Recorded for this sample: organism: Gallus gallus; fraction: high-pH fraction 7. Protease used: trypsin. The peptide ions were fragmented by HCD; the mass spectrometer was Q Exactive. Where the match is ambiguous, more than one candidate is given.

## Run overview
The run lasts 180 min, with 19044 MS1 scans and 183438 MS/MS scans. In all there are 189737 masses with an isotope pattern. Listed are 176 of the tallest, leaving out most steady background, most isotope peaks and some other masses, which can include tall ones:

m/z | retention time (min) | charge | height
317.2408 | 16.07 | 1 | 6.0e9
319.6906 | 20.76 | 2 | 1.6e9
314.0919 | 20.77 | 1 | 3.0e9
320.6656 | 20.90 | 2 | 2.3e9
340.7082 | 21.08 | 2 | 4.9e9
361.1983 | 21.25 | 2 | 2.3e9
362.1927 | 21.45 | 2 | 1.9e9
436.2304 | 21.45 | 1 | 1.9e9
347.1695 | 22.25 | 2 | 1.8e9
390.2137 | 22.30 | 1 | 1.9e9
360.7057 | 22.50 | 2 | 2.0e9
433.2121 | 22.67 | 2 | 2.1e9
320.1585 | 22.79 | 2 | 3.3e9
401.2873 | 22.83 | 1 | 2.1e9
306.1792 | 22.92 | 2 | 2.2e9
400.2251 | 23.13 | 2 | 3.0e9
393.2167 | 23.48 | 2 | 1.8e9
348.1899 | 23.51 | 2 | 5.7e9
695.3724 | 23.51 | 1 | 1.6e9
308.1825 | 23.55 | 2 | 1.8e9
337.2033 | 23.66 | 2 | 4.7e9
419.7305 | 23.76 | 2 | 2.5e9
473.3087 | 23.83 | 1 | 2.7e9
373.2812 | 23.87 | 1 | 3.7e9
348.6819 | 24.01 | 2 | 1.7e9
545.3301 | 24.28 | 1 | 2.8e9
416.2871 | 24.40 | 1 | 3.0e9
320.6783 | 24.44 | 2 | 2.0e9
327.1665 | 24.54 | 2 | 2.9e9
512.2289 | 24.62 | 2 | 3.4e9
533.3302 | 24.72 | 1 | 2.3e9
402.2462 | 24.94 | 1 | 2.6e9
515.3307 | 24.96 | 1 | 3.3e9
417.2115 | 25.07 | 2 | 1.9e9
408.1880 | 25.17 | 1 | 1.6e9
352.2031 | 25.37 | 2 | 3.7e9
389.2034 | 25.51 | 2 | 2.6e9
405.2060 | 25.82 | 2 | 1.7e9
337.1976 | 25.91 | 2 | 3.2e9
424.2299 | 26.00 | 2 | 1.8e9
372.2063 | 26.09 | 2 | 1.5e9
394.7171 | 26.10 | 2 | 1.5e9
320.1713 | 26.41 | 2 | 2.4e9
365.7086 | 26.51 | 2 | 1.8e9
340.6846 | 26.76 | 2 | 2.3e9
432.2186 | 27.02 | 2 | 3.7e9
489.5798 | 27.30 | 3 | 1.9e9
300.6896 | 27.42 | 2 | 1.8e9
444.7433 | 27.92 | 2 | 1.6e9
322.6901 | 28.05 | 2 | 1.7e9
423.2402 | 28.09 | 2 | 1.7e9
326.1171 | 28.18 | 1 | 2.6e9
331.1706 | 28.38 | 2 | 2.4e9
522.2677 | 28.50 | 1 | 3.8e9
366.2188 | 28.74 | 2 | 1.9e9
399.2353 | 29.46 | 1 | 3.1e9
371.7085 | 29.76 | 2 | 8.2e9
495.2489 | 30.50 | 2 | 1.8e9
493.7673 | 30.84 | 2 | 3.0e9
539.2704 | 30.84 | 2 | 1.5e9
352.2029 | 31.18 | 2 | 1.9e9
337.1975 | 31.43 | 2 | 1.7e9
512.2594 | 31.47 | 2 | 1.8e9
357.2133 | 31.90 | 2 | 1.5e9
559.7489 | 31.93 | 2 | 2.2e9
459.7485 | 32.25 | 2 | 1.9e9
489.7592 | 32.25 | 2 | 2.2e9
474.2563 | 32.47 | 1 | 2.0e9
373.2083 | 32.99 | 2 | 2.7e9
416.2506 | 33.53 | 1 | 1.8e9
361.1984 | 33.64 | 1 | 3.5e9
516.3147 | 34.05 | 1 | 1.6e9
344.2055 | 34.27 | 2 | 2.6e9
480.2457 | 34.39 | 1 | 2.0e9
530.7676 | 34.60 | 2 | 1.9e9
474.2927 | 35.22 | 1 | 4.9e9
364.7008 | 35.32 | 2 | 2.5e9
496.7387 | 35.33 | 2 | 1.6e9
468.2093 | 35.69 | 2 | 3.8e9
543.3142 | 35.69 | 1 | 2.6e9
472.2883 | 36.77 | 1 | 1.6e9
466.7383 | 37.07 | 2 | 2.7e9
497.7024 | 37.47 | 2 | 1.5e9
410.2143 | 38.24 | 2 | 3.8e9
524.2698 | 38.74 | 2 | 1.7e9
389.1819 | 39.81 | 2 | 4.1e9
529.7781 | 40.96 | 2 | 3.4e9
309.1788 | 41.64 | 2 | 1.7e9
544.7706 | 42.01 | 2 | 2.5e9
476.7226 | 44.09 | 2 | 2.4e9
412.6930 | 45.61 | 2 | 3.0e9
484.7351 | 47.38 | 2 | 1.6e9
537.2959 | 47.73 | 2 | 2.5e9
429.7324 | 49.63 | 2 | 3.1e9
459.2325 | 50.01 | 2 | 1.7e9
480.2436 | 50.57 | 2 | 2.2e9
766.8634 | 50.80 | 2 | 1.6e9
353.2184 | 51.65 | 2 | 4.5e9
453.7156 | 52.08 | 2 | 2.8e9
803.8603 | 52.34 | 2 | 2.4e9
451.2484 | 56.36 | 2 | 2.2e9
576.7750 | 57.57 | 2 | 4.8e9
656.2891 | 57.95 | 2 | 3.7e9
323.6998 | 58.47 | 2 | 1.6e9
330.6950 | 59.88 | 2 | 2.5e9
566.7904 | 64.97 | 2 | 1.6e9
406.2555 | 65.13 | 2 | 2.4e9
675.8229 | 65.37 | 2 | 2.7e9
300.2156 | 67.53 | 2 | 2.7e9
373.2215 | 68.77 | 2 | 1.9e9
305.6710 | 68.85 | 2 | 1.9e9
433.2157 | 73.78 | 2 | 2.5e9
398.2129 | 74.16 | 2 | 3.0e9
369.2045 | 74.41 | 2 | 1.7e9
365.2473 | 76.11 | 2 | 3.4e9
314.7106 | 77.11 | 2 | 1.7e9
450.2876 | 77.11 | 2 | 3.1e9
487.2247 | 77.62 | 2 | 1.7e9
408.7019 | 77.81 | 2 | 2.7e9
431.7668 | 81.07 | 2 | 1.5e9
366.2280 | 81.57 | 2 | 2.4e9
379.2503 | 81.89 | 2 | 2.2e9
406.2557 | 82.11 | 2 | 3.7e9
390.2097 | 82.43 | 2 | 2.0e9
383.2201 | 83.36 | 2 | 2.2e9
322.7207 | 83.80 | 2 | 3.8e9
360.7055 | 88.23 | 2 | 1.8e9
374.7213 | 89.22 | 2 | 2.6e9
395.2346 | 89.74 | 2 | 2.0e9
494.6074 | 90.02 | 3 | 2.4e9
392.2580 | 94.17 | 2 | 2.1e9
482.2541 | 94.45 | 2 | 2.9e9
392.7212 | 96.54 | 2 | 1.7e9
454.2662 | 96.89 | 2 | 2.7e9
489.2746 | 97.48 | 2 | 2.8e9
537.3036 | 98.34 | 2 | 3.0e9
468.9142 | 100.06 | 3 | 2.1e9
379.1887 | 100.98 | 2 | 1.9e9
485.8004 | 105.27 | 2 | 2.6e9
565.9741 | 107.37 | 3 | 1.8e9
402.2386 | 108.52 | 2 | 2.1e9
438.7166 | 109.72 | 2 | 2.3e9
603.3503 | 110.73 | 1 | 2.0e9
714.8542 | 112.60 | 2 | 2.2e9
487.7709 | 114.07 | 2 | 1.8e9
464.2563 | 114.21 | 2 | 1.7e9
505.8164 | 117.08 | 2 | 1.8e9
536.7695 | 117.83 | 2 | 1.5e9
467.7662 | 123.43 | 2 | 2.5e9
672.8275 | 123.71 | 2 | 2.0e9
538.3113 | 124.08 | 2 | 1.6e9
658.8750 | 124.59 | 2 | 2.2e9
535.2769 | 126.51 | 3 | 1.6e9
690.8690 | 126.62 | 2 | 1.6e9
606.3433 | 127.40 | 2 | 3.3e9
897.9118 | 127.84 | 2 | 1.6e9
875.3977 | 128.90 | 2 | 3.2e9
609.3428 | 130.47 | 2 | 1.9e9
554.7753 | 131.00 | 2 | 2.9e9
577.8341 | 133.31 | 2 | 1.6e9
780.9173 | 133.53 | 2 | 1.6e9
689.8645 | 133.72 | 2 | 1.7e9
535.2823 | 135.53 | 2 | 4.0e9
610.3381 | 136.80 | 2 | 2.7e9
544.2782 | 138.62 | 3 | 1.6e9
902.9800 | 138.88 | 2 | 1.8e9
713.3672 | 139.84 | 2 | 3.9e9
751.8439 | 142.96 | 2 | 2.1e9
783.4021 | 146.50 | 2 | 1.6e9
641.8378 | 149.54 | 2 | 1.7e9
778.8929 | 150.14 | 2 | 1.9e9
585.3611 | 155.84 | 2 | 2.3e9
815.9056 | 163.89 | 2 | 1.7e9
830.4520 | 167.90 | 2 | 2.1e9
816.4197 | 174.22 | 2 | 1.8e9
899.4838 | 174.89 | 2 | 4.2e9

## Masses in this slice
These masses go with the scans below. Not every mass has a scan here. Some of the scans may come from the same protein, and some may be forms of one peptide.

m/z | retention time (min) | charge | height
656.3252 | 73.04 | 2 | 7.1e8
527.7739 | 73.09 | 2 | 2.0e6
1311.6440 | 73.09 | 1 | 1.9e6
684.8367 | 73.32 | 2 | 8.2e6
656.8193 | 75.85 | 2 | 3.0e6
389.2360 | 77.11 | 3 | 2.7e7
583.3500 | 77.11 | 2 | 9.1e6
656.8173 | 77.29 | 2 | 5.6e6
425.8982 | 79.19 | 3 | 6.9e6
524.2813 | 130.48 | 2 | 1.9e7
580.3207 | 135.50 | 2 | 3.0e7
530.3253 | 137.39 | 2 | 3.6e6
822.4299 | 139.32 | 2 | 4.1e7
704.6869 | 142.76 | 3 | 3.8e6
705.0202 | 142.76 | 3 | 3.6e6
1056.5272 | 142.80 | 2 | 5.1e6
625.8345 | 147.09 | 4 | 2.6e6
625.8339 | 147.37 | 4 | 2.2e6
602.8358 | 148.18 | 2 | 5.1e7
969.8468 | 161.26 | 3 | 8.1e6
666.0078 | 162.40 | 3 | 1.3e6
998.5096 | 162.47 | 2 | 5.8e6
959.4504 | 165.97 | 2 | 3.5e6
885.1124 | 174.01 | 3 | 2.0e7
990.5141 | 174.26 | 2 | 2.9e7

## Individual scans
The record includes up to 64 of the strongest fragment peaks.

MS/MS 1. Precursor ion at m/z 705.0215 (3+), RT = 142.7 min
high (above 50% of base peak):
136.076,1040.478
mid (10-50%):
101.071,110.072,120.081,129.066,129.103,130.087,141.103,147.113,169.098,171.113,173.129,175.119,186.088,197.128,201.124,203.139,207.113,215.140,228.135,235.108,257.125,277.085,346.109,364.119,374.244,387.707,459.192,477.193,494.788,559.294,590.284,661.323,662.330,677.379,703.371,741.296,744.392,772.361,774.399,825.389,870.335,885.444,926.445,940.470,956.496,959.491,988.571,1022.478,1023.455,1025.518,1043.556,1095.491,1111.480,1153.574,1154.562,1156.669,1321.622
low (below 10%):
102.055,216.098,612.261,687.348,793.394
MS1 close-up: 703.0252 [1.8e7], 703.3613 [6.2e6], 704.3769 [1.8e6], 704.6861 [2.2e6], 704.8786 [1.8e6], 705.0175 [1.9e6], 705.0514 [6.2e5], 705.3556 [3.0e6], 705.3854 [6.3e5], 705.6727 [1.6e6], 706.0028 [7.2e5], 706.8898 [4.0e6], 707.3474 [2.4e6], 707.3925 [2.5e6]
Peptide matches:
* M[Oxidation]ESLLIAGQINTYC[Carbamidomethyl]QNIK via the M+1 peak [very high]
From: Eukaryotic translation initiation factor 3 subunit H (EIF3H, Q5ZLE6)
Fragment ions:
147.11  y1
374.24  y3
662.33  y5
825.39  y6
926.45  y7
1040.48  y8
1153.57  y9
277.09  b2
364.12  b3
477.19  b4
590.28  b5
703.37  b6
774.40  b7
959.49  b9
129.10  y1-H2O
130.09  y1-NH3
1022.48  y8-H2O
1023.46  y8-NH3
1321.62  y11-NH3
661.32  y11-NH3(2+)
346.11  b3-H2O
459.19  b4-H2O
129.07  internal-AG
173.13  internal-SL-CO
186.09  internal-GQ
201.12  internal-SL
216.10  internal-NT
228.14  internal-IN
257.13  internal-AGQ
101.07  imm(Q)
102.06  imm(E)
136.08  imm(Y)

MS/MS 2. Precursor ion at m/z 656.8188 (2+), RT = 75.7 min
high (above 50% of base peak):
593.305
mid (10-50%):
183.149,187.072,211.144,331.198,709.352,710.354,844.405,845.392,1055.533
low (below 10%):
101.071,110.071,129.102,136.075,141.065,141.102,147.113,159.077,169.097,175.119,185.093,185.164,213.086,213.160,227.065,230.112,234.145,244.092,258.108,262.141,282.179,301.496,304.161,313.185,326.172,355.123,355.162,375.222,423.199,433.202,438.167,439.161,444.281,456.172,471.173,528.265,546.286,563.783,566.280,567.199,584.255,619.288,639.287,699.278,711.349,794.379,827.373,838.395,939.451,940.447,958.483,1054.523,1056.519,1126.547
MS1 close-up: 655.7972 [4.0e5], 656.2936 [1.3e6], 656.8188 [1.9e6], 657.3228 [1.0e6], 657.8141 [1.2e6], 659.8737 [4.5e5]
Peptide matches:
* GEAPLPEEDIN[Deamidated]K [very high]
From: Eukaryotic translation initiation factor 3 subunit H (EIF3H, Q5ZLE6)
Fragment ions:
147.11  y1
262.14  y2
375.22  y3
619.29  y5
845.39  y7
423.20  y7(2+)
958.48  y8
1055.53  y9
528.27  y9(2+)
1126.55  y10
563.78  y10(2+)
187.07  b2
258.11  b3
355.16  b4
129.10  y1-H2O
827.37  y7-H2O
940.45  y8-H2O
159.08  a2
230.11  a3
282.18  internal-APL
471.17  internal-PEED
566.28  internal-PLPEE
584.26  internal-PEEDI

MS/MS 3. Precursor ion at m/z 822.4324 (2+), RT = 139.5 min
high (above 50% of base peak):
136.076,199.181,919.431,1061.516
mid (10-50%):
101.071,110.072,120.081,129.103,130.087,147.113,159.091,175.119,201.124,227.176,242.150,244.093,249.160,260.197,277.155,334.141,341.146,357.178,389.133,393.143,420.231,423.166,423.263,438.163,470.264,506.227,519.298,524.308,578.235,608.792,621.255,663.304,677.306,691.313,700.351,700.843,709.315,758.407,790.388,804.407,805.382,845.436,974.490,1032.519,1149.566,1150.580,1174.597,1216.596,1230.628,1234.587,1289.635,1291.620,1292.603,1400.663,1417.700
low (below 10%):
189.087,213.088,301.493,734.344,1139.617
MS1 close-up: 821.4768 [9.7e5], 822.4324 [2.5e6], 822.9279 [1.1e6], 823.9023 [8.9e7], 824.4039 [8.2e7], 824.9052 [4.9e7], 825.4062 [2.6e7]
Peptide matches:
* IIQDLSESSFTYLK [very high]
From: Conserved oligomeric Golgi complex subunit 2 (COG2, A0A8V0XVQ4)
Fragment ions:
147.11  y1
260.20  y2
423.26  y3
524.31  y4
758.41  y6
845.44  y7
974.49  y8
1061.52  y9
1174.60  y10
1289.64  y11
1417.70  y12
227.18  b2
470.26  b4
129.10  y1-H2O
130.09  y1-NH3
1400.66  y12-NH3
700.35  y12-H2O(2+)
700.84  y12-NH3(2+)
199.18  a2
201.12  internal-LS
242.15  internal-IQ
244.09  internal-QD
249.16  internal-YL-CO
277.16  internal-YL
357.18  internal-IQD
101.07  imm(Q)
120.08  imm(F)
136.08  imm(Y)

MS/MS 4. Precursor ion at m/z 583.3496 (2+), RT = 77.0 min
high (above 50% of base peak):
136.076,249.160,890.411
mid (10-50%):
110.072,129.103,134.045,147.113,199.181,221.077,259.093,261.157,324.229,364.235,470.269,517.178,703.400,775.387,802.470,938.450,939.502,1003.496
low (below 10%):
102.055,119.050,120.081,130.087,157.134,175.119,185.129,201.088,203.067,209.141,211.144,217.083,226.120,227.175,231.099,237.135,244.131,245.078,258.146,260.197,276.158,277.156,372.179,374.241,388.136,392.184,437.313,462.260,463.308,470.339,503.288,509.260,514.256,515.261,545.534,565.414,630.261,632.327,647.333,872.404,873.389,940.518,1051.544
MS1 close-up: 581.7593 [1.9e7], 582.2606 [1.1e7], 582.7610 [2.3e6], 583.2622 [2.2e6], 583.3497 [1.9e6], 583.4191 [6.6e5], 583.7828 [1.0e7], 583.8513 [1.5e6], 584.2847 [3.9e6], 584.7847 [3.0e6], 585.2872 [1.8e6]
Peptide matches:
* LIHVIQSVEK [very high]
From: Conserved oligomeric Golgi complex subunit 2 (COG2, A0A8V0XVQ4)
Fragment ions:
147.11  y1
276.16  y2
462.26  y4
703.40  y6
802.47  y7
470.27  y8(2+)
227.18  b2
364.24  b3
463.31  b4
129.10  y1-H2O
130.09  y1-NH3
258.15  y2-H2O
199.18  a2
102.06  imm(E)
110.07  imm(H)

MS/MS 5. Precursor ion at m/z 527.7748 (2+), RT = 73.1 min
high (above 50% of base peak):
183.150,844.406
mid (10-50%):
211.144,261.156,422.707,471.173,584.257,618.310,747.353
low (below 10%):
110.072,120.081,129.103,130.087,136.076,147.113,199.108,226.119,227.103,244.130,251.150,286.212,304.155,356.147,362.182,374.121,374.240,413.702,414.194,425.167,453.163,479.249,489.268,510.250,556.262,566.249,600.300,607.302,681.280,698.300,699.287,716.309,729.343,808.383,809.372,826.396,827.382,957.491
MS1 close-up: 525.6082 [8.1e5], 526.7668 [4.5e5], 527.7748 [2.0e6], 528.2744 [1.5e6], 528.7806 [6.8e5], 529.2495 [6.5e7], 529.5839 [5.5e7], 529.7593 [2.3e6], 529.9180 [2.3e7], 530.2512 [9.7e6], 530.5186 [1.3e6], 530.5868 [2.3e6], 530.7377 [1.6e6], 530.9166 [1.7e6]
Peptide matches:
* PLPEEDINK [very high]
From: Eukaryotic translation initiation factor 3 subunit H (EIF3H, Q5ZLE6)
Fragment ions:
147.11  y1
261.16  y2
374.24  y3
489.27  y4
618.31  y5
747.35  y6
844.41  y7
422.71  y7(2+)
957.49  y8
479.25  y8(2+)
211.14  b2
129.10  y1-H2O
130.09  y1-NH3
244.13  y2-NH3
600.30  y5-H2O
729.34  y6-H2O
826.40  y7-H2O
827.38  y7-NH3
413.70  y7-H2O(2+)
414.19  y7-NH3(2+)
183.15  a2
199.11  internal-PE-CO
227.10  internal-PE
356.15  internal-PEE
374.12  internal-EED
471.17  internal-PEED
584.26  internal-PEEDI
698.30  internal-PEEDIN

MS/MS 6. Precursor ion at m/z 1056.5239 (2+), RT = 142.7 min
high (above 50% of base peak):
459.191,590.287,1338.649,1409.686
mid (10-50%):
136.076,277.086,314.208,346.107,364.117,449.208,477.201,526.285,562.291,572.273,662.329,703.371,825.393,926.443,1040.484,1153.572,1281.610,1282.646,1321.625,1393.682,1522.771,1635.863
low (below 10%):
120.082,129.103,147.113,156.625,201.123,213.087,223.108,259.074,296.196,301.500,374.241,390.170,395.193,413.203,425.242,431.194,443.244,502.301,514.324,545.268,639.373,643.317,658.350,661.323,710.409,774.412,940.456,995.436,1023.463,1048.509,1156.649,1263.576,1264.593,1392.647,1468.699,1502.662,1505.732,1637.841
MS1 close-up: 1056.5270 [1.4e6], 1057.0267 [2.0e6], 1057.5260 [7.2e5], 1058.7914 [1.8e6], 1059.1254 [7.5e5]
Peptide matches:
* M[Oxidation]ESLLIAGQINTYC[Carbamidomethyl]QNIK [very high]
From: Eukaryotic translation initiation factor 3 subunit H (EIF3H, Q5ZLE6)
Fragment ions:
147.11  y1
374.24  y3
502.30  y4
662.33  y5
825.39  y6
926.44  y7
1040.48  y8
1153.57  y9
1338.65  y11
1409.69  y12
1522.77  y13
1635.86  y14
277.09  b2
364.12  b3
477.20  b4
590.29  b5
703.37  b6
774.41  b7
129.10  y1-H2O
1023.46  y8-NH3
1264.59  y10-NH3
1321.63  y11-NH3
661.32  y11-NH3(2+)
1392.65  y12-NH3
1505.73  y13-NH3
213.09  b2-CH4SO
259.07  b2-H2O
346.11  b3-H2O
413.20  b4-CH4SO
459.19  b4-H2O
526.29  b5-CH4SO
572.27  b5-H2O
639.37  b6-CH4SO
710.41  b7-CH4SO
449.21  a4
562.29  a5
201.12  internal-SL
296.20  internal-SLL-H2O
314.21  internal-SLL
136.08  imm(Y)

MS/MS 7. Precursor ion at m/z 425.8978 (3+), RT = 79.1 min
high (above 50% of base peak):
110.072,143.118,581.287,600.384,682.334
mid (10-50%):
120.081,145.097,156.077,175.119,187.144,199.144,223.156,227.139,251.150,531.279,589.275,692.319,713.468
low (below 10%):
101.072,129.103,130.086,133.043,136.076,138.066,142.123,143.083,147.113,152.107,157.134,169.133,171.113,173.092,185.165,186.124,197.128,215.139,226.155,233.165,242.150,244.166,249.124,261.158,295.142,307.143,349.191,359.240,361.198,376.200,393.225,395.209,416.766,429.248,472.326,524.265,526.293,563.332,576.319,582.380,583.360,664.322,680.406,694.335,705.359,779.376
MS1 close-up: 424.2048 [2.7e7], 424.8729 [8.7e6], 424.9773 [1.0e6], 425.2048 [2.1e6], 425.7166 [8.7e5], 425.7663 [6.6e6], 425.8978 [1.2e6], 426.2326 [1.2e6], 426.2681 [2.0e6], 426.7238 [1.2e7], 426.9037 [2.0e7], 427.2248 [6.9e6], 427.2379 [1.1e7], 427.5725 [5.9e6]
Peptide matches:
* LTPK[Carbamidomethyl]LMEVC[Carbamidomethyl]K [low]
From: Eukaryotic translation initiation factor 3 subunit H (EIF3H, Q5ZLE6), if the peptide is right
Fragment ions:
147.11  y1
307.14  y2
779.38  y6
531.28  y8(2+)
215.14  b2
129.10  y1-H2O
130.09  y1-NH3
197.13  b2-H2O
187.14  a2
133.04  imm(C(cam))

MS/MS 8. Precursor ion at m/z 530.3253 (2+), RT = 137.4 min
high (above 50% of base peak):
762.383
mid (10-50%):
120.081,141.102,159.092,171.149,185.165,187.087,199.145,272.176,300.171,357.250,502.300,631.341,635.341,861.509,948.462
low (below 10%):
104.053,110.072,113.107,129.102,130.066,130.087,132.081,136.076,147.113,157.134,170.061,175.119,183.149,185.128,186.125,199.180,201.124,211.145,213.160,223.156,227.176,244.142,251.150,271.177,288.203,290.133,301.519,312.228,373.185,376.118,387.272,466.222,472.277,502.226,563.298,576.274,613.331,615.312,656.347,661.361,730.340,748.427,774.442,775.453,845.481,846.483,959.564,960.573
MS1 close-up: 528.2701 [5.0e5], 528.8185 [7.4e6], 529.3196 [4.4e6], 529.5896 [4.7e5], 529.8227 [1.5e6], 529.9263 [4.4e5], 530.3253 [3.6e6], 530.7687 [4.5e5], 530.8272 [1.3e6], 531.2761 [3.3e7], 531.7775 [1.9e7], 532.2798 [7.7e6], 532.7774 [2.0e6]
Peptide matches:
* VVLIYDPIK [very high]
From: Eukaryotic translation initiation factor 3 subunit H (EIF3H, Q5ZLE6) (or a close relative)
Fragment ions:
147.11  y1
357.25  y3
472.28  y4
635.34  y5
748.43  y6
861.51  y7
960.57  y8
199.15  b2
312.23  b3
129.10  y1-H2O
130.09  y1-NH3
171.15  a2
136.08  imm(Y)

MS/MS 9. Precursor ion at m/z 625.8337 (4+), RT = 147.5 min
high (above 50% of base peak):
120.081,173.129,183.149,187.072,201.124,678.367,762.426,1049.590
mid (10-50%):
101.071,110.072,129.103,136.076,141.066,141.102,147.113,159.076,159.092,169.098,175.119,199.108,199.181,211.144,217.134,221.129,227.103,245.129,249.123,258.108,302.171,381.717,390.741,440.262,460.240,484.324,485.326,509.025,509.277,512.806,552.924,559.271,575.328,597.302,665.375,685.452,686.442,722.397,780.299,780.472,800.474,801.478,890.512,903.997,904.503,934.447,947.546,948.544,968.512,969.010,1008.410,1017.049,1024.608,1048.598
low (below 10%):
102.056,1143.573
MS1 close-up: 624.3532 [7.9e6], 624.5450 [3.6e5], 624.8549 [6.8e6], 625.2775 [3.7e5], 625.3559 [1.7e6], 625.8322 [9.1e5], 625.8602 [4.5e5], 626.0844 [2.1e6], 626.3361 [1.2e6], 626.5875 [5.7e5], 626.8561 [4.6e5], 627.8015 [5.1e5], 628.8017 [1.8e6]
Peptide matches:
* GEAPLPEEDINKLFK[Carbamidomethyl]PPQPPAR [very low]
* GEAPLPEEDINK[Carbamidomethyl]LFKPPQPPAR [very low]
From: Eukaryotic translation initiation factor 3 subunit H (EIF3H, Q5ZLE6), if the peptide is right
Fragment ions for the first candidate:
175.12  y1
440.26  y4
665.38  y6
762.43  y7
381.72  y7(2+)
947.55  y8
904.00  y15(2+)
968.51  y16(2+)
1017.05  y17(2+)
678.37  y17(3+)
187.07  b2
258.11  b3
159.08  a2
101.07  imm(Q)
102.06  imm(E)
120.08  imm(F)
904.50  y15(2+) 13C
969.01  y16(2+) 13C

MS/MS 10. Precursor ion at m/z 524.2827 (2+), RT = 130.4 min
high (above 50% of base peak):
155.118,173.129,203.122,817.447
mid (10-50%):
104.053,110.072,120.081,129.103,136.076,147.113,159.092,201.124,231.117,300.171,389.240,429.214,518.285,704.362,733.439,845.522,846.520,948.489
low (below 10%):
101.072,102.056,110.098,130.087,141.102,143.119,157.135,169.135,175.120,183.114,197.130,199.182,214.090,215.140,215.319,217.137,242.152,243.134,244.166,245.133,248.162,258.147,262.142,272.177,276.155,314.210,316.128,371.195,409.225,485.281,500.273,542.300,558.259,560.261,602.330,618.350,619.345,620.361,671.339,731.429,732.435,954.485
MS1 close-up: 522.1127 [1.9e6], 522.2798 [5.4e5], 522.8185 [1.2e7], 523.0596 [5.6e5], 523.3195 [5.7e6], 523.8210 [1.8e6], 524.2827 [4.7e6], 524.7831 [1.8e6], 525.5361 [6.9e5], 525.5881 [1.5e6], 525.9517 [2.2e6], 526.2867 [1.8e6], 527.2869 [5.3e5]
Peptide matches:
* VMLWELEK [very high]
From: Eukaryotic translation initiation factor 3 subunit H (EIF3H, Q5ZLE6)
Fragment ions:
147.11  y1
276.16  y2
389.24  y3
518.29  y4
704.36  y5
817.45  y6
409.23  y6(2+)
948.49  y7
231.12  b2
129.10  y1-H2O
130.09  y1-NH3
258.15  y2-H2O
500.27  y4-H2O
203.12  a2
215.14  internal-EL-CO
217.14  internal-ML-CO
243.13  internal-EL
245.13  internal-ML
272.18  internal-LW-CO
300.17  internal-LW
316.13  internal-WE
429.21  internal-LWE
542.30  internal-LWEL
558.26  internal-WELE
102.06  imm(E)
104.05  imm(M)
159.09  imm(W)

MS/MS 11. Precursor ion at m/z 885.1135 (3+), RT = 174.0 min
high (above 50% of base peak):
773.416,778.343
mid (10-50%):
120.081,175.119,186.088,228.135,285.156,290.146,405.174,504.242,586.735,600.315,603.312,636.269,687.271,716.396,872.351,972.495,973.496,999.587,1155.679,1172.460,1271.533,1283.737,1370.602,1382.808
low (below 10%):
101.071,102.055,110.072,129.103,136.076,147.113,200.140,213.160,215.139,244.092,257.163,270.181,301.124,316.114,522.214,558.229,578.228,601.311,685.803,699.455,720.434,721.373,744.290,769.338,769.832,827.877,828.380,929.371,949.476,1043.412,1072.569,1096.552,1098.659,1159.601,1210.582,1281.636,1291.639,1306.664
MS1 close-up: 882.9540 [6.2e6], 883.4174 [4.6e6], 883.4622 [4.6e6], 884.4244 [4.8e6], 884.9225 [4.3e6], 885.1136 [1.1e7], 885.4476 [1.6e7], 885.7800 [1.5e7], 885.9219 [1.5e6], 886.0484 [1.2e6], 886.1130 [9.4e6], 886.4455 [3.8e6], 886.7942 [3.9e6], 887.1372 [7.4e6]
Peptide matches:
* HYQEEGQGNEVVQGVLLGLVVDDR [very high]
From: Eukaryotic translation initiation factor 3 subunit H (EIF3H, Q5ZLE6)
Fragment ions:
175.12  y1
290.15  y2
405.17  y3
504.24  y4
603.31  y5
716.40  y6
773.42  y7
999.59  y9
1098.66  y10
1155.68  y11
1283.74  y12
1382.81  y13
558.23  b4
687.27  b5
744.29  b6
872.35  b7
929.37  b8
1043.41  b9
522.21  b9(2+)
1172.46  b10
586.74  b10(2+)
1271.53  b11
636.27  b11(2+)
1370.60  b12
685.80  b12(2+)
778.34  b14(2+)
827.88  b15(2+)
578.23  b10-NH3(2+)
769.34  b14-H2O(2+)
769.83  b14-NH3(2+)
186.09  internal-GQ
200.14  internal-VQ-CO
213.16  internal-VL
228.14  internal-VQ
244.09  internal-NE
270.18  internal-GVL
285.16  internal-VQG
316.11  internal-EEG
101.07  imm(Q)
102.06  imm(E)
110.07  imm(H)
136.08  imm(Y)
828.38  b15(2+) 13C

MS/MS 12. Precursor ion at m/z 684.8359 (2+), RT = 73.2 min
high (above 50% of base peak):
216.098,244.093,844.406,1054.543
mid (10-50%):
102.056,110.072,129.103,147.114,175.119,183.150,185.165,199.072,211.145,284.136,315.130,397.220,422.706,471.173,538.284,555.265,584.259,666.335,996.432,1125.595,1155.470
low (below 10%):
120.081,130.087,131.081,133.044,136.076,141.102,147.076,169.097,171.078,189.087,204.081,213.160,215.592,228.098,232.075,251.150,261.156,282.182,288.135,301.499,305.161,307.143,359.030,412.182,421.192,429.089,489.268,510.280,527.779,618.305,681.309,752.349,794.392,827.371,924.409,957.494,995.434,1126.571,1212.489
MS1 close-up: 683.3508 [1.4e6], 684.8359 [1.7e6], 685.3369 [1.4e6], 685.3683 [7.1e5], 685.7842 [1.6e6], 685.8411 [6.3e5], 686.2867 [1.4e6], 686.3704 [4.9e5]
Peptide matches:
* [Carbamidomethyl]-GEAPLPEEDINK [low]
* GE[Carbamidomethyl]APLPEEDINK [very low]
From: Eukaryotic translation initiation factor 3 subunit H (EIF3H, Q5ZLE6), if the peptide is right
Fragment ions for the first candidate:
147.11  y1
261.16  y2
489.27  y4
618.31  y5
844.41  y7
422.71  y7(2+)
957.49  y8
1054.54  y9
527.78  y9(2+)
244.09  b2
315.13  b3
412.18  b4
995.43  b9
129.10  y1-H2O
130.09  y1-NH3
216.10  a2
141.10  internal-AP-CO
169.10  internal-AP
183.15  internal-PL-CO
211.15  internal-PL
282.18  internal-APL
471.17  internal-PEED
584.26  internal-PEEDI
681.31  internal-PLPEED
102.06  imm(E)

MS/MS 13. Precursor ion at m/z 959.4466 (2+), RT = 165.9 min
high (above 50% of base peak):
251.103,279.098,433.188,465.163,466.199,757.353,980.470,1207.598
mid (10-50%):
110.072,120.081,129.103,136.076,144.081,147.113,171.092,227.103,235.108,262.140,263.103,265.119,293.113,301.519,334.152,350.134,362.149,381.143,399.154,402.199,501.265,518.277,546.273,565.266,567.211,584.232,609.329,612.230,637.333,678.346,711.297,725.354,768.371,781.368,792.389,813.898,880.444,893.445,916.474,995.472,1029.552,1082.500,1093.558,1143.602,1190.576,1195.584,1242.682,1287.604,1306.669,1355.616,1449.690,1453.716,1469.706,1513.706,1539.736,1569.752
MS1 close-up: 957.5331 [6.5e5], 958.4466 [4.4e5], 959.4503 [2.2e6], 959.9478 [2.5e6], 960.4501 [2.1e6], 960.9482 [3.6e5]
Peptide matches:
* DYADFVNLSTNLVGM[Oxidation]DK [very high]
From: Conserved oligomeric Golgi complex subunit 2 (COG2, A0A8V0XVQ4)
Fragment ions:
147.11  y1
262.14  y2
466.20  y4
565.27  y5
678.35  y6
792.39  y7
893.45  y8
980.47  y9
1093.56  y10
1207.60  y11
1306.67  y12
279.10  b2
350.13  b3
465.16  b4
612.23  b5
711.30  b6
129.10  y1-H2O
402.20  y4-CH4SO
501.27  y5-CH4SO
916.47  y9-CH4SO
1029.55  y10-CH4SO
1143.60  y11-CH4SO
1190.58  y11-NH3
251.10  a2
584.23  a5
235.11  internal-YA
263.10  internal-DF
120.08  imm(F)
136.08  imm(Y)

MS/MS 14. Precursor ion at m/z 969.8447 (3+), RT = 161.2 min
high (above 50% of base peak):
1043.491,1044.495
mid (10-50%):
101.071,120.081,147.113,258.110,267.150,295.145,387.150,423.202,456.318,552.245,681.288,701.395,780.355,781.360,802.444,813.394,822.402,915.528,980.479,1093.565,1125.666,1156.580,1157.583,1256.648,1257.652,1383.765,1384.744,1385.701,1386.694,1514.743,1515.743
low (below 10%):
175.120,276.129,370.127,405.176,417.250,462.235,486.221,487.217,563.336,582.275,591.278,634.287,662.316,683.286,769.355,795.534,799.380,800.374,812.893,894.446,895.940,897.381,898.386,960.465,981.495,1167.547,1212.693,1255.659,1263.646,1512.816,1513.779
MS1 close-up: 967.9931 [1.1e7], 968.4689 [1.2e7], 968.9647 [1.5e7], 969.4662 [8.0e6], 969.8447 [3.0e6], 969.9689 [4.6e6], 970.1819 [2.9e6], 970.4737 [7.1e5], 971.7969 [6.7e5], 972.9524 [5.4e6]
Peptide matches:
* ILHSQGTNELSTLEGNSPLLTGQVLER via the M+1 peak [high]
From: Conserved oligomeric Golgi complex subunit 2 (COG2, A0A8V0XVQ4)
Fragment ions:
175.12  y1
417.25  y3
701.40  y6
802.44  y7
915.53  y8
1125.67  y10
563.34  y10(2+)
1212.69  y11
1383.77  y13
1512.82  y14
980.48  b9
1093.57  b10
1263.65  b12-H2O
101.07  imm(Q)

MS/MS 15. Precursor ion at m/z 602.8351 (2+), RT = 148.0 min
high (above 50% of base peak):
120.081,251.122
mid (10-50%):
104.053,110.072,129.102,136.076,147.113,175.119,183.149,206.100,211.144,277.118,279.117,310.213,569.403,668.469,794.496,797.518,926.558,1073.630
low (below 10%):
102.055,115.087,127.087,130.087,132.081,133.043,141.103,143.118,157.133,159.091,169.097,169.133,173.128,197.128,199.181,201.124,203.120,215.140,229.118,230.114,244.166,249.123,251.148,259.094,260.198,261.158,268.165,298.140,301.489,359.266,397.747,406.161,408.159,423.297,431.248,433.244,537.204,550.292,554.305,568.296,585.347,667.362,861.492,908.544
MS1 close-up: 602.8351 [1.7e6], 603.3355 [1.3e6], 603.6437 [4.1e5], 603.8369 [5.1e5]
Peptide matches:
* MFEEVPIVIK [very high]
From: Eukaryotic translation initiation factor 3 subunit H (EIF3H, Q5ZLE6) (or a close relative)
Fragment ions:
147.11  y1
260.20  y2
359.27  y3
569.40  y5
668.47  y6
797.52  y7
926.56  y8
1073.63  y9
279.12  b2
408.16  b3
537.20  b4
129.10  y1-H2O
130.09  y1-NH3
908.54  y8-H2O
251.12  a2
169.13  internal-VP-CO
183.15  internal-PI-CO
197.13  internal-VP
201.12  internal-EV-CO
211.14  internal-PI
229.12  internal-EV
249.12  internal-FE-CO
259.09  internal-EE
277.12  internal-FE
310.21  internal-VPI
406.16  internal-FEE
423.30  internal-PIVI
102.06  imm(E)
104.05  imm(M)
120.08  imm(F)

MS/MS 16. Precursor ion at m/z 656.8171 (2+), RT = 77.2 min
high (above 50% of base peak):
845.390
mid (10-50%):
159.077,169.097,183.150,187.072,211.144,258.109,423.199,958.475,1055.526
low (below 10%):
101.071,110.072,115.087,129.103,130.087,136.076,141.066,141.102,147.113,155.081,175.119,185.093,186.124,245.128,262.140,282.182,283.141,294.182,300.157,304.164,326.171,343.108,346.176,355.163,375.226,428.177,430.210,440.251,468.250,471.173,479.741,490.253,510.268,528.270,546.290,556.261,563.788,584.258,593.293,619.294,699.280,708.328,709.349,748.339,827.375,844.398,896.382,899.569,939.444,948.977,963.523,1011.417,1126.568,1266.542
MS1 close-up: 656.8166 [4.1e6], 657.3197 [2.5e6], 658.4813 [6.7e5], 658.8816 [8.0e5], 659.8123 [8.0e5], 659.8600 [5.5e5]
Same precursor as scan 2, but 2 min later. Shared peaks include scan 2's y5, y7, y7(2+), y8, y9, y9(2+), y10 and y10(2+).
Peptide matches:
* GEAPLPEEDIN[Deamidated]K [very high]
From: Eukaryotic translation initiation factor 3 subunit H (EIF3H, Q5ZLE6)
Fragment ions:
147.11  y1
262.14  y2
375.23  y3
490.25  y4
619.29  y5
748.34  y6
845.39  y7
423.20  y7(2+)
958.48  y8
479.74  y8(2+)
1055.53  y9
528.27  y9(2+)
1126.57  y10
563.79  y10(2+)
187.07  b2
258.11  b3
355.16  b4
468.25  b5
129.10  y1-H2O
130.09  y1-NH3
827.38  y7-H2O
159.08  a2
440.25  a5
141.10  internal-AP-CO
169.10  internal-AP
183.15  internal-PL-CO
211.14  internal-PL
282.18  internal-APL
471.17  internal-PEED
584.26  internal-PEEDI

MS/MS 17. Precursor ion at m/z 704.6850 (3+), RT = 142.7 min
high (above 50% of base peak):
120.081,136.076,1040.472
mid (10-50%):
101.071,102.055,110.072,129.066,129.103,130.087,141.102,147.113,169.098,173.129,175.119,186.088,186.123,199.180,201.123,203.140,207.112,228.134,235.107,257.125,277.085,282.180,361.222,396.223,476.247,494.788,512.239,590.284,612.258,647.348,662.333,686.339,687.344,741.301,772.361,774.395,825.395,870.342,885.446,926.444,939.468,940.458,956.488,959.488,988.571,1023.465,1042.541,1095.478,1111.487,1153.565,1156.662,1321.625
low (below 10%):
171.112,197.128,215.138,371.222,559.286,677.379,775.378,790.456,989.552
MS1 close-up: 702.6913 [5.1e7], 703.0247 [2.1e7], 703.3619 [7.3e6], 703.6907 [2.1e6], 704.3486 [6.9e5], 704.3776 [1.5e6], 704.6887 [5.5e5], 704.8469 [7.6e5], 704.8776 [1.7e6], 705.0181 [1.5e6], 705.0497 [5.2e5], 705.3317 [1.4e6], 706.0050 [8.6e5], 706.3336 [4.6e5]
Same neutral mass as scan 6, at another charge and at about the same time. Recurring here: scan 6's b5, b7, y1, y5, y6, y7, y8 and y9.
Peptide matches:
* M[Oxidation]ESLLIAGQINTYC[Carbamidomethyl]QNIK [very high]
From: Eukaryotic translation initiation factor 3 subunit H (EIF3H, Q5ZLE6)
Fragment ions:
147.11  y1
662.33  y5
825.40  y6
926.44  y7
1040.47  y8
1153.57  y9
277.09  b2
590.28  b5
774.40  b7
959.49  b9
129.10  y1-H2O
130.09  y1-NH3
1023.47  y8-NH3
512.24  y8-NH3(2+)
1321.63  y11-NH3
257.13  internal-AGQ
101.07  imm(Q)
102.06  imm(E)
136.08  imm(Y)

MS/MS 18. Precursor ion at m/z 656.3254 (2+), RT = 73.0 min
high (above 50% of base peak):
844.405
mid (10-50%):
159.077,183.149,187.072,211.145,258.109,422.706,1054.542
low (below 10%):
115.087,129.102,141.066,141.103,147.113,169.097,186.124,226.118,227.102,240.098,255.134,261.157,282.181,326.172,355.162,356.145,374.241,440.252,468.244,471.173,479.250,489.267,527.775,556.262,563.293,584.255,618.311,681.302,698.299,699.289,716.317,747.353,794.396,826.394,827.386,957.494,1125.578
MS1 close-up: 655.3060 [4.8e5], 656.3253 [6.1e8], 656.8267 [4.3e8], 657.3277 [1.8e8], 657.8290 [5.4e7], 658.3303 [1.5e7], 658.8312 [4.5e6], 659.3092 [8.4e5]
Compared with scan 16, the neutral mass is about 0.98 Da lighter. Shared peaks include scan 16's b2, b3, b4, b5 and y1. Shifted by that mass: that scan's y2 to 261.16, y3 to 374.24, y4 to 489.27, y5 to 618.31, y6 to 747.35.
Peptide matches:
* GEAPLPEEDINK [very high]
From: Eukaryotic translation initiation factor 3 subunit H (EIF3H, Q5ZLE6)
Fragment ions:
147.11  y1
261.16  y2
374.24  y3
489.27  y4
618.31  y5
747.35  y6
844.41  y7
422.71  y7(2+)
957.49  y8
479.25  y8(2+)
1054.54  y9
527.78  y9(2+)
1125.58  y10
563.29  y10(2+)
187.07  b2
258.11  b3
355.16  b4
468.24  b5
129.10  y1-H2O
826.39  y7-H2O
827.39  y7-NH3
240.10  b3-H2O
159.08  a2
440.25  a5
141.10  internal-AP-CO
169.10  internal-AP
183.15  internal-PL-CO
211.15  internal-PL
227.10  internal-PE
282.18  internal-APL
356.15  internal-PEE
471.17  internal-PEED
584.26  internal-PEEDI
698.30  internal-PEEDIN

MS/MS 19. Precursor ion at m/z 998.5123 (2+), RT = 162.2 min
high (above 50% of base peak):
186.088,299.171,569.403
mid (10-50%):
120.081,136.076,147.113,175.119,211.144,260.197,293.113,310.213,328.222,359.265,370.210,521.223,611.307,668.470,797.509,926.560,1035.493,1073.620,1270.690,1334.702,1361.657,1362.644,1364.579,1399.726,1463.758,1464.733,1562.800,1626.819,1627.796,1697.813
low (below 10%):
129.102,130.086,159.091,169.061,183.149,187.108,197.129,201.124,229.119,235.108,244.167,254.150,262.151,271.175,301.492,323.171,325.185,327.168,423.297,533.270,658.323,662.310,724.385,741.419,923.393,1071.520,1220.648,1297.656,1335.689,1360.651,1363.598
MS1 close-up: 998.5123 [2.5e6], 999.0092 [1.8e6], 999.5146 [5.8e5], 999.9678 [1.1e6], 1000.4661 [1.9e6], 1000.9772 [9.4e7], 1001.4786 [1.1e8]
Compared with scan 15, this peptide measures about 791.35 Da heavier. The peaks in common include scan 15's y1, y2, y3, y5, y6, y7, y8 and y9.
Peptide matches:
* ANIAYENM[Oxidation]FEEVPIVIK [very high]
From: Eukaryotic translation initiation factor 3 subunit H (EIF3H, Q5ZLE6)
Fragment ions:
147.11  y1
260.20  y2
359.27  y3
569.40  y5
668.47  y6
797.51  y7
926.56  y8
1073.62  y9
1220.65  y10
1334.70  y11
1463.76  y12
1626.82  y13
186.09  b2
299.17  b3
370.21  b4
533.27  b5
662.31  b6
923.39  b8
129.10  y1-H2O
130.09  y1-NH3
169.06  b2-NH3
271.18  a3
183.15  internal-PI-CO
197.13  internal-VP
201.12  internal-EV-CO
211.14  internal-PI
229.12  internal-EV
235.11  internal-AY
293.11  internal-YE
310.21  internal-VPI
423.30  internal-PIVI
120.08  imm(F)
136.08  imm(Y)

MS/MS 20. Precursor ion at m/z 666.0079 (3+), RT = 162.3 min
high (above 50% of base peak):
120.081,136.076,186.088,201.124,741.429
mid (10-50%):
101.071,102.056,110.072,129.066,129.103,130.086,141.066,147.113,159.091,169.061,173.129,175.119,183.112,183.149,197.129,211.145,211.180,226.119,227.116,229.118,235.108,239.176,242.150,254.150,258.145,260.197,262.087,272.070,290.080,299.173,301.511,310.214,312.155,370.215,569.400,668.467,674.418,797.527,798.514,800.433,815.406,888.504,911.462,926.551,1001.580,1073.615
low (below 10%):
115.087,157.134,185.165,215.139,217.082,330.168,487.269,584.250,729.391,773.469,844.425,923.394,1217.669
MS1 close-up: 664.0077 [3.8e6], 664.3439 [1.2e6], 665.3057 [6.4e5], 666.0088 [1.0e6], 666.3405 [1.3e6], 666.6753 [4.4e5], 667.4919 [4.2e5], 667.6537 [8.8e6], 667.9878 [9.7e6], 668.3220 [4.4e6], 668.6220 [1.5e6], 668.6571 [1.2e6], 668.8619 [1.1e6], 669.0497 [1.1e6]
Same neutral mass as scan 19, at another charge and at about the same time. The peaks in common include scan 19's b8, y1, y2, y5, y6, y7, y8 and y9.
Peptide matches:
* ANIAYENM[Oxidation]FEEVPIVIK [very high]
From: Eukaryotic translation initiation factor 3 subunit H (EIF3H, Q5ZLE6)
Fragment ions:
147.11  y1
260.20  y2
569.40  y5
668.47  y6
797.53  y7
926.55  y8
1073.62  y9
186.09  b2
299.17  b3
370.22  b4
923.39  b8
129.10  y1-H2O
130.09  y1-NH3
169.06  b2-NH3
310.21  internal-VPI
102.06  imm(E)
120.08  imm(F)
136.08  imm(Y)

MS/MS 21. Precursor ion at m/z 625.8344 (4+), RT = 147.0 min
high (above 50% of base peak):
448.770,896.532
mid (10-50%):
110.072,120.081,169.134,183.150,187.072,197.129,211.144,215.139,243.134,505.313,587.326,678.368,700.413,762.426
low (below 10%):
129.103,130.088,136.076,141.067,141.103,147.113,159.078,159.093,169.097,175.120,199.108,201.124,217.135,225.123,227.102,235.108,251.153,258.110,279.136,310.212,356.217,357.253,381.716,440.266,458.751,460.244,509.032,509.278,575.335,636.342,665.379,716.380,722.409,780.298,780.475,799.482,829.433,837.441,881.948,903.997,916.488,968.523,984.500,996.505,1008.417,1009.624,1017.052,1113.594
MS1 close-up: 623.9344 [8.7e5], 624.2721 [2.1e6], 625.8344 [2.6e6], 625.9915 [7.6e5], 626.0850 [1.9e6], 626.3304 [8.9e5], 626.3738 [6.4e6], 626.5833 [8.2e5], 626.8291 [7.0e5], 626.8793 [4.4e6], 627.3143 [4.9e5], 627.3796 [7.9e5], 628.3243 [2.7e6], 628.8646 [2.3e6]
Peptide matches:
* GEAPLPEEDINKLFK[Carbamidomethyl]PPQPPAR [very low]
* GEAPLPEEDINK[Carbamidomethyl]LFKPPQPPAR [very low]
From: Eukaryotic translation initiation factor 3 subunit H (EIF3H, Q5ZLE6), if the peptide is right
Fragment ions for the first candidate:
175.12  y1
440.27  y4
665.38  y6
762.43  y7
381.72  y7(2+)
904.00  y15(2+)
968.52  y16(2+)
1017.05  y17(2+)
678.37  y17(3+)
187.07  b2
258.11  b3
1113.59  y19-NH3(2+)
159.08  a2
120.08  imm(F)

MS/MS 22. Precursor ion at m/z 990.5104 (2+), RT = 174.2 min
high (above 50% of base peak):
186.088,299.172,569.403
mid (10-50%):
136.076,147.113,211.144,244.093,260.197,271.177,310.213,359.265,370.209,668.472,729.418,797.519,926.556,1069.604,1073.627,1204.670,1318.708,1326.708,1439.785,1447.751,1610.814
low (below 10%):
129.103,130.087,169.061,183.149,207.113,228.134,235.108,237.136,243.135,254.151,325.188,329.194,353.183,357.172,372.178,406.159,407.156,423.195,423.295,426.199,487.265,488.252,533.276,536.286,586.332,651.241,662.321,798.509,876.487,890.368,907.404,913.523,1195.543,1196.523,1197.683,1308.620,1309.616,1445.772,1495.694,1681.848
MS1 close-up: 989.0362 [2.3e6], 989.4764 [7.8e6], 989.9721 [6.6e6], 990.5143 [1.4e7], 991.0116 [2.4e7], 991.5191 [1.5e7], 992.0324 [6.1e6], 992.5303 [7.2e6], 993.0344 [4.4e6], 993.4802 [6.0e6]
Relative to scan 20, the neutral mass is about 16.00 Da lighter. Recurring here: that scan's b4, y1, y2, y5, y6, y7, y8 and y9. Moved by the same mass: scan 20's b8 to 907.40.
Peptide matches:
* ANIAYENMFEEVPIVIK [very high]
From: Eukaryotic translation initiation factor 3 subunit H (EIF3H, Q5ZLE6)
Fragment ions:
147.11  y1
260.20  y2
359.27  y3
569.40  y5
668.47  y6
797.52  y7
926.56  y8
1073.63  y9
1204.67  y10
1318.71  y11
1447.75  y12
1610.81  y13
1681.85  y14
186.09  b2
299.17  b3
370.21  b4
533.28  b5
662.32  b6
907.40  b8
129.10  y1-H2O
130.09  y1-NH3
169.06  b2-NH3
353.18  b4-NH3
890.37  b8-NH3
271.18  a3
183.15  internal-PI-CO
207.11  internal-AY-CO
211.14  internal-PI
228.13  internal-NI
235.11  internal-AY
244.09  internal-EN
310.21  internal-VPI
406.16  internal-FEE
407.16  internal-YEN
423.30  internal-PIVI
136.08  imm(Y)

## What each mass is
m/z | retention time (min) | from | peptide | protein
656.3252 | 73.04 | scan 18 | GEAPLPEEDINK | EIF3H
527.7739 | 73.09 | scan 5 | PLPEEDINK | EIF3H
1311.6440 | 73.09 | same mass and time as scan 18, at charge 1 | GEAPLPEEDINK | EIF3H
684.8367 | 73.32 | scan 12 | [Carbamidomethyl]-GEAPLPEEDINK (only a guess) | EIF3H, if the peptide is right
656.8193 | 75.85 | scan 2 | GEAPLPEEDIN[Deamidated]K | EIF3H
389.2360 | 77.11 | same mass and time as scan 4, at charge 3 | LIHVIQSVEK | COG2
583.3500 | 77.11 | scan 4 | LIHVIQSVEK | COG2
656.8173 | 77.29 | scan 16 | GEAPLPEEDIN[Deamidated]K | EIF3H
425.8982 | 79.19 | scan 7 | LTPK[Carbamidomethyl]LMEVC[Carbamidomethyl]K (only a guess) | EIF3H, if the peptide is right
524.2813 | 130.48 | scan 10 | VMLWELEK | EIF3H
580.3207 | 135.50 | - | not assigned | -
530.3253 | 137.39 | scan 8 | VVLIYDPIK | EIF3H (or a close relative)
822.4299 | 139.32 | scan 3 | IIQDLSESSFTYLK | COG2
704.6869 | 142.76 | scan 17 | M[Oxidation]ESLLIAGQINTYC[Carbamidomethyl]QNIK | EIF3H
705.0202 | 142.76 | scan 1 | M[Oxidation]ESLLIAGQINTYC[Carbamidomethyl]QNIK via the M+1 peak | EIF3H
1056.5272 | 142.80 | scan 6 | M[Oxidation]ESLLIAGQINTYC[Carbamidomethyl]QNIK | EIF3H
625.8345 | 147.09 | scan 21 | GEAPLPEEDINKLFK[Carbamidomethyl]PPQPPAR (only a guess) | EIF3H, if the peptide is right
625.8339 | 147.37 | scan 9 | GEAPLPEEDINKLFK[Carbamidomethyl]PPQPPAR (only a guess) | EIF3H, if the peptide is right
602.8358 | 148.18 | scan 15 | MFEEVPIVIK | EIF3H (or a close relative)
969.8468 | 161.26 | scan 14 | ILHSQGTNELSTLEGNSPLLTGQVLER via the M+1 peak | COG2
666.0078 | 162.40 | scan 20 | ANIAYENM[Oxidation]FEEVPIVIK | EIF3H
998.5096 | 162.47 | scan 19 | ANIAYENM[Oxidation]FEEVPIVIK | EIF3H
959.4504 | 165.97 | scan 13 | DYADFVNLSTNLVGM[Oxidation]DK | COG2
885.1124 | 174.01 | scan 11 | HYQEEGQGNEVVQGVLLGLVVDDR | EIF3H
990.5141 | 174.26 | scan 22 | ANIAYENMFEEVPIVIK | EIF3H

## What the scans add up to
- Scans 1, 2, 5, 6, 8, 10, 11, 15, 16, 17, 18, 19, 20 and 22: 8 peptides of Eukaryotic translation initiation factor 3 subunit H (EIF3H, Q5ZLE6). These scans cover residues 48-71, 144-152, 186-202, 209-216, 288-299 and 310-327 of its 348 residues. 2 of the peptides could also come from a close relative. Scans 7, 9, 12 and 21 may belong here too.
- Scans 3, 4, 13 and 14: 4 peptides of Conserved oligomeric Golgi complex subunit 2 (COG2, A0A8V0XVQ4). These scans cover residues 67-83, 133-142, 146-172 and 572-585 of its 739 residues.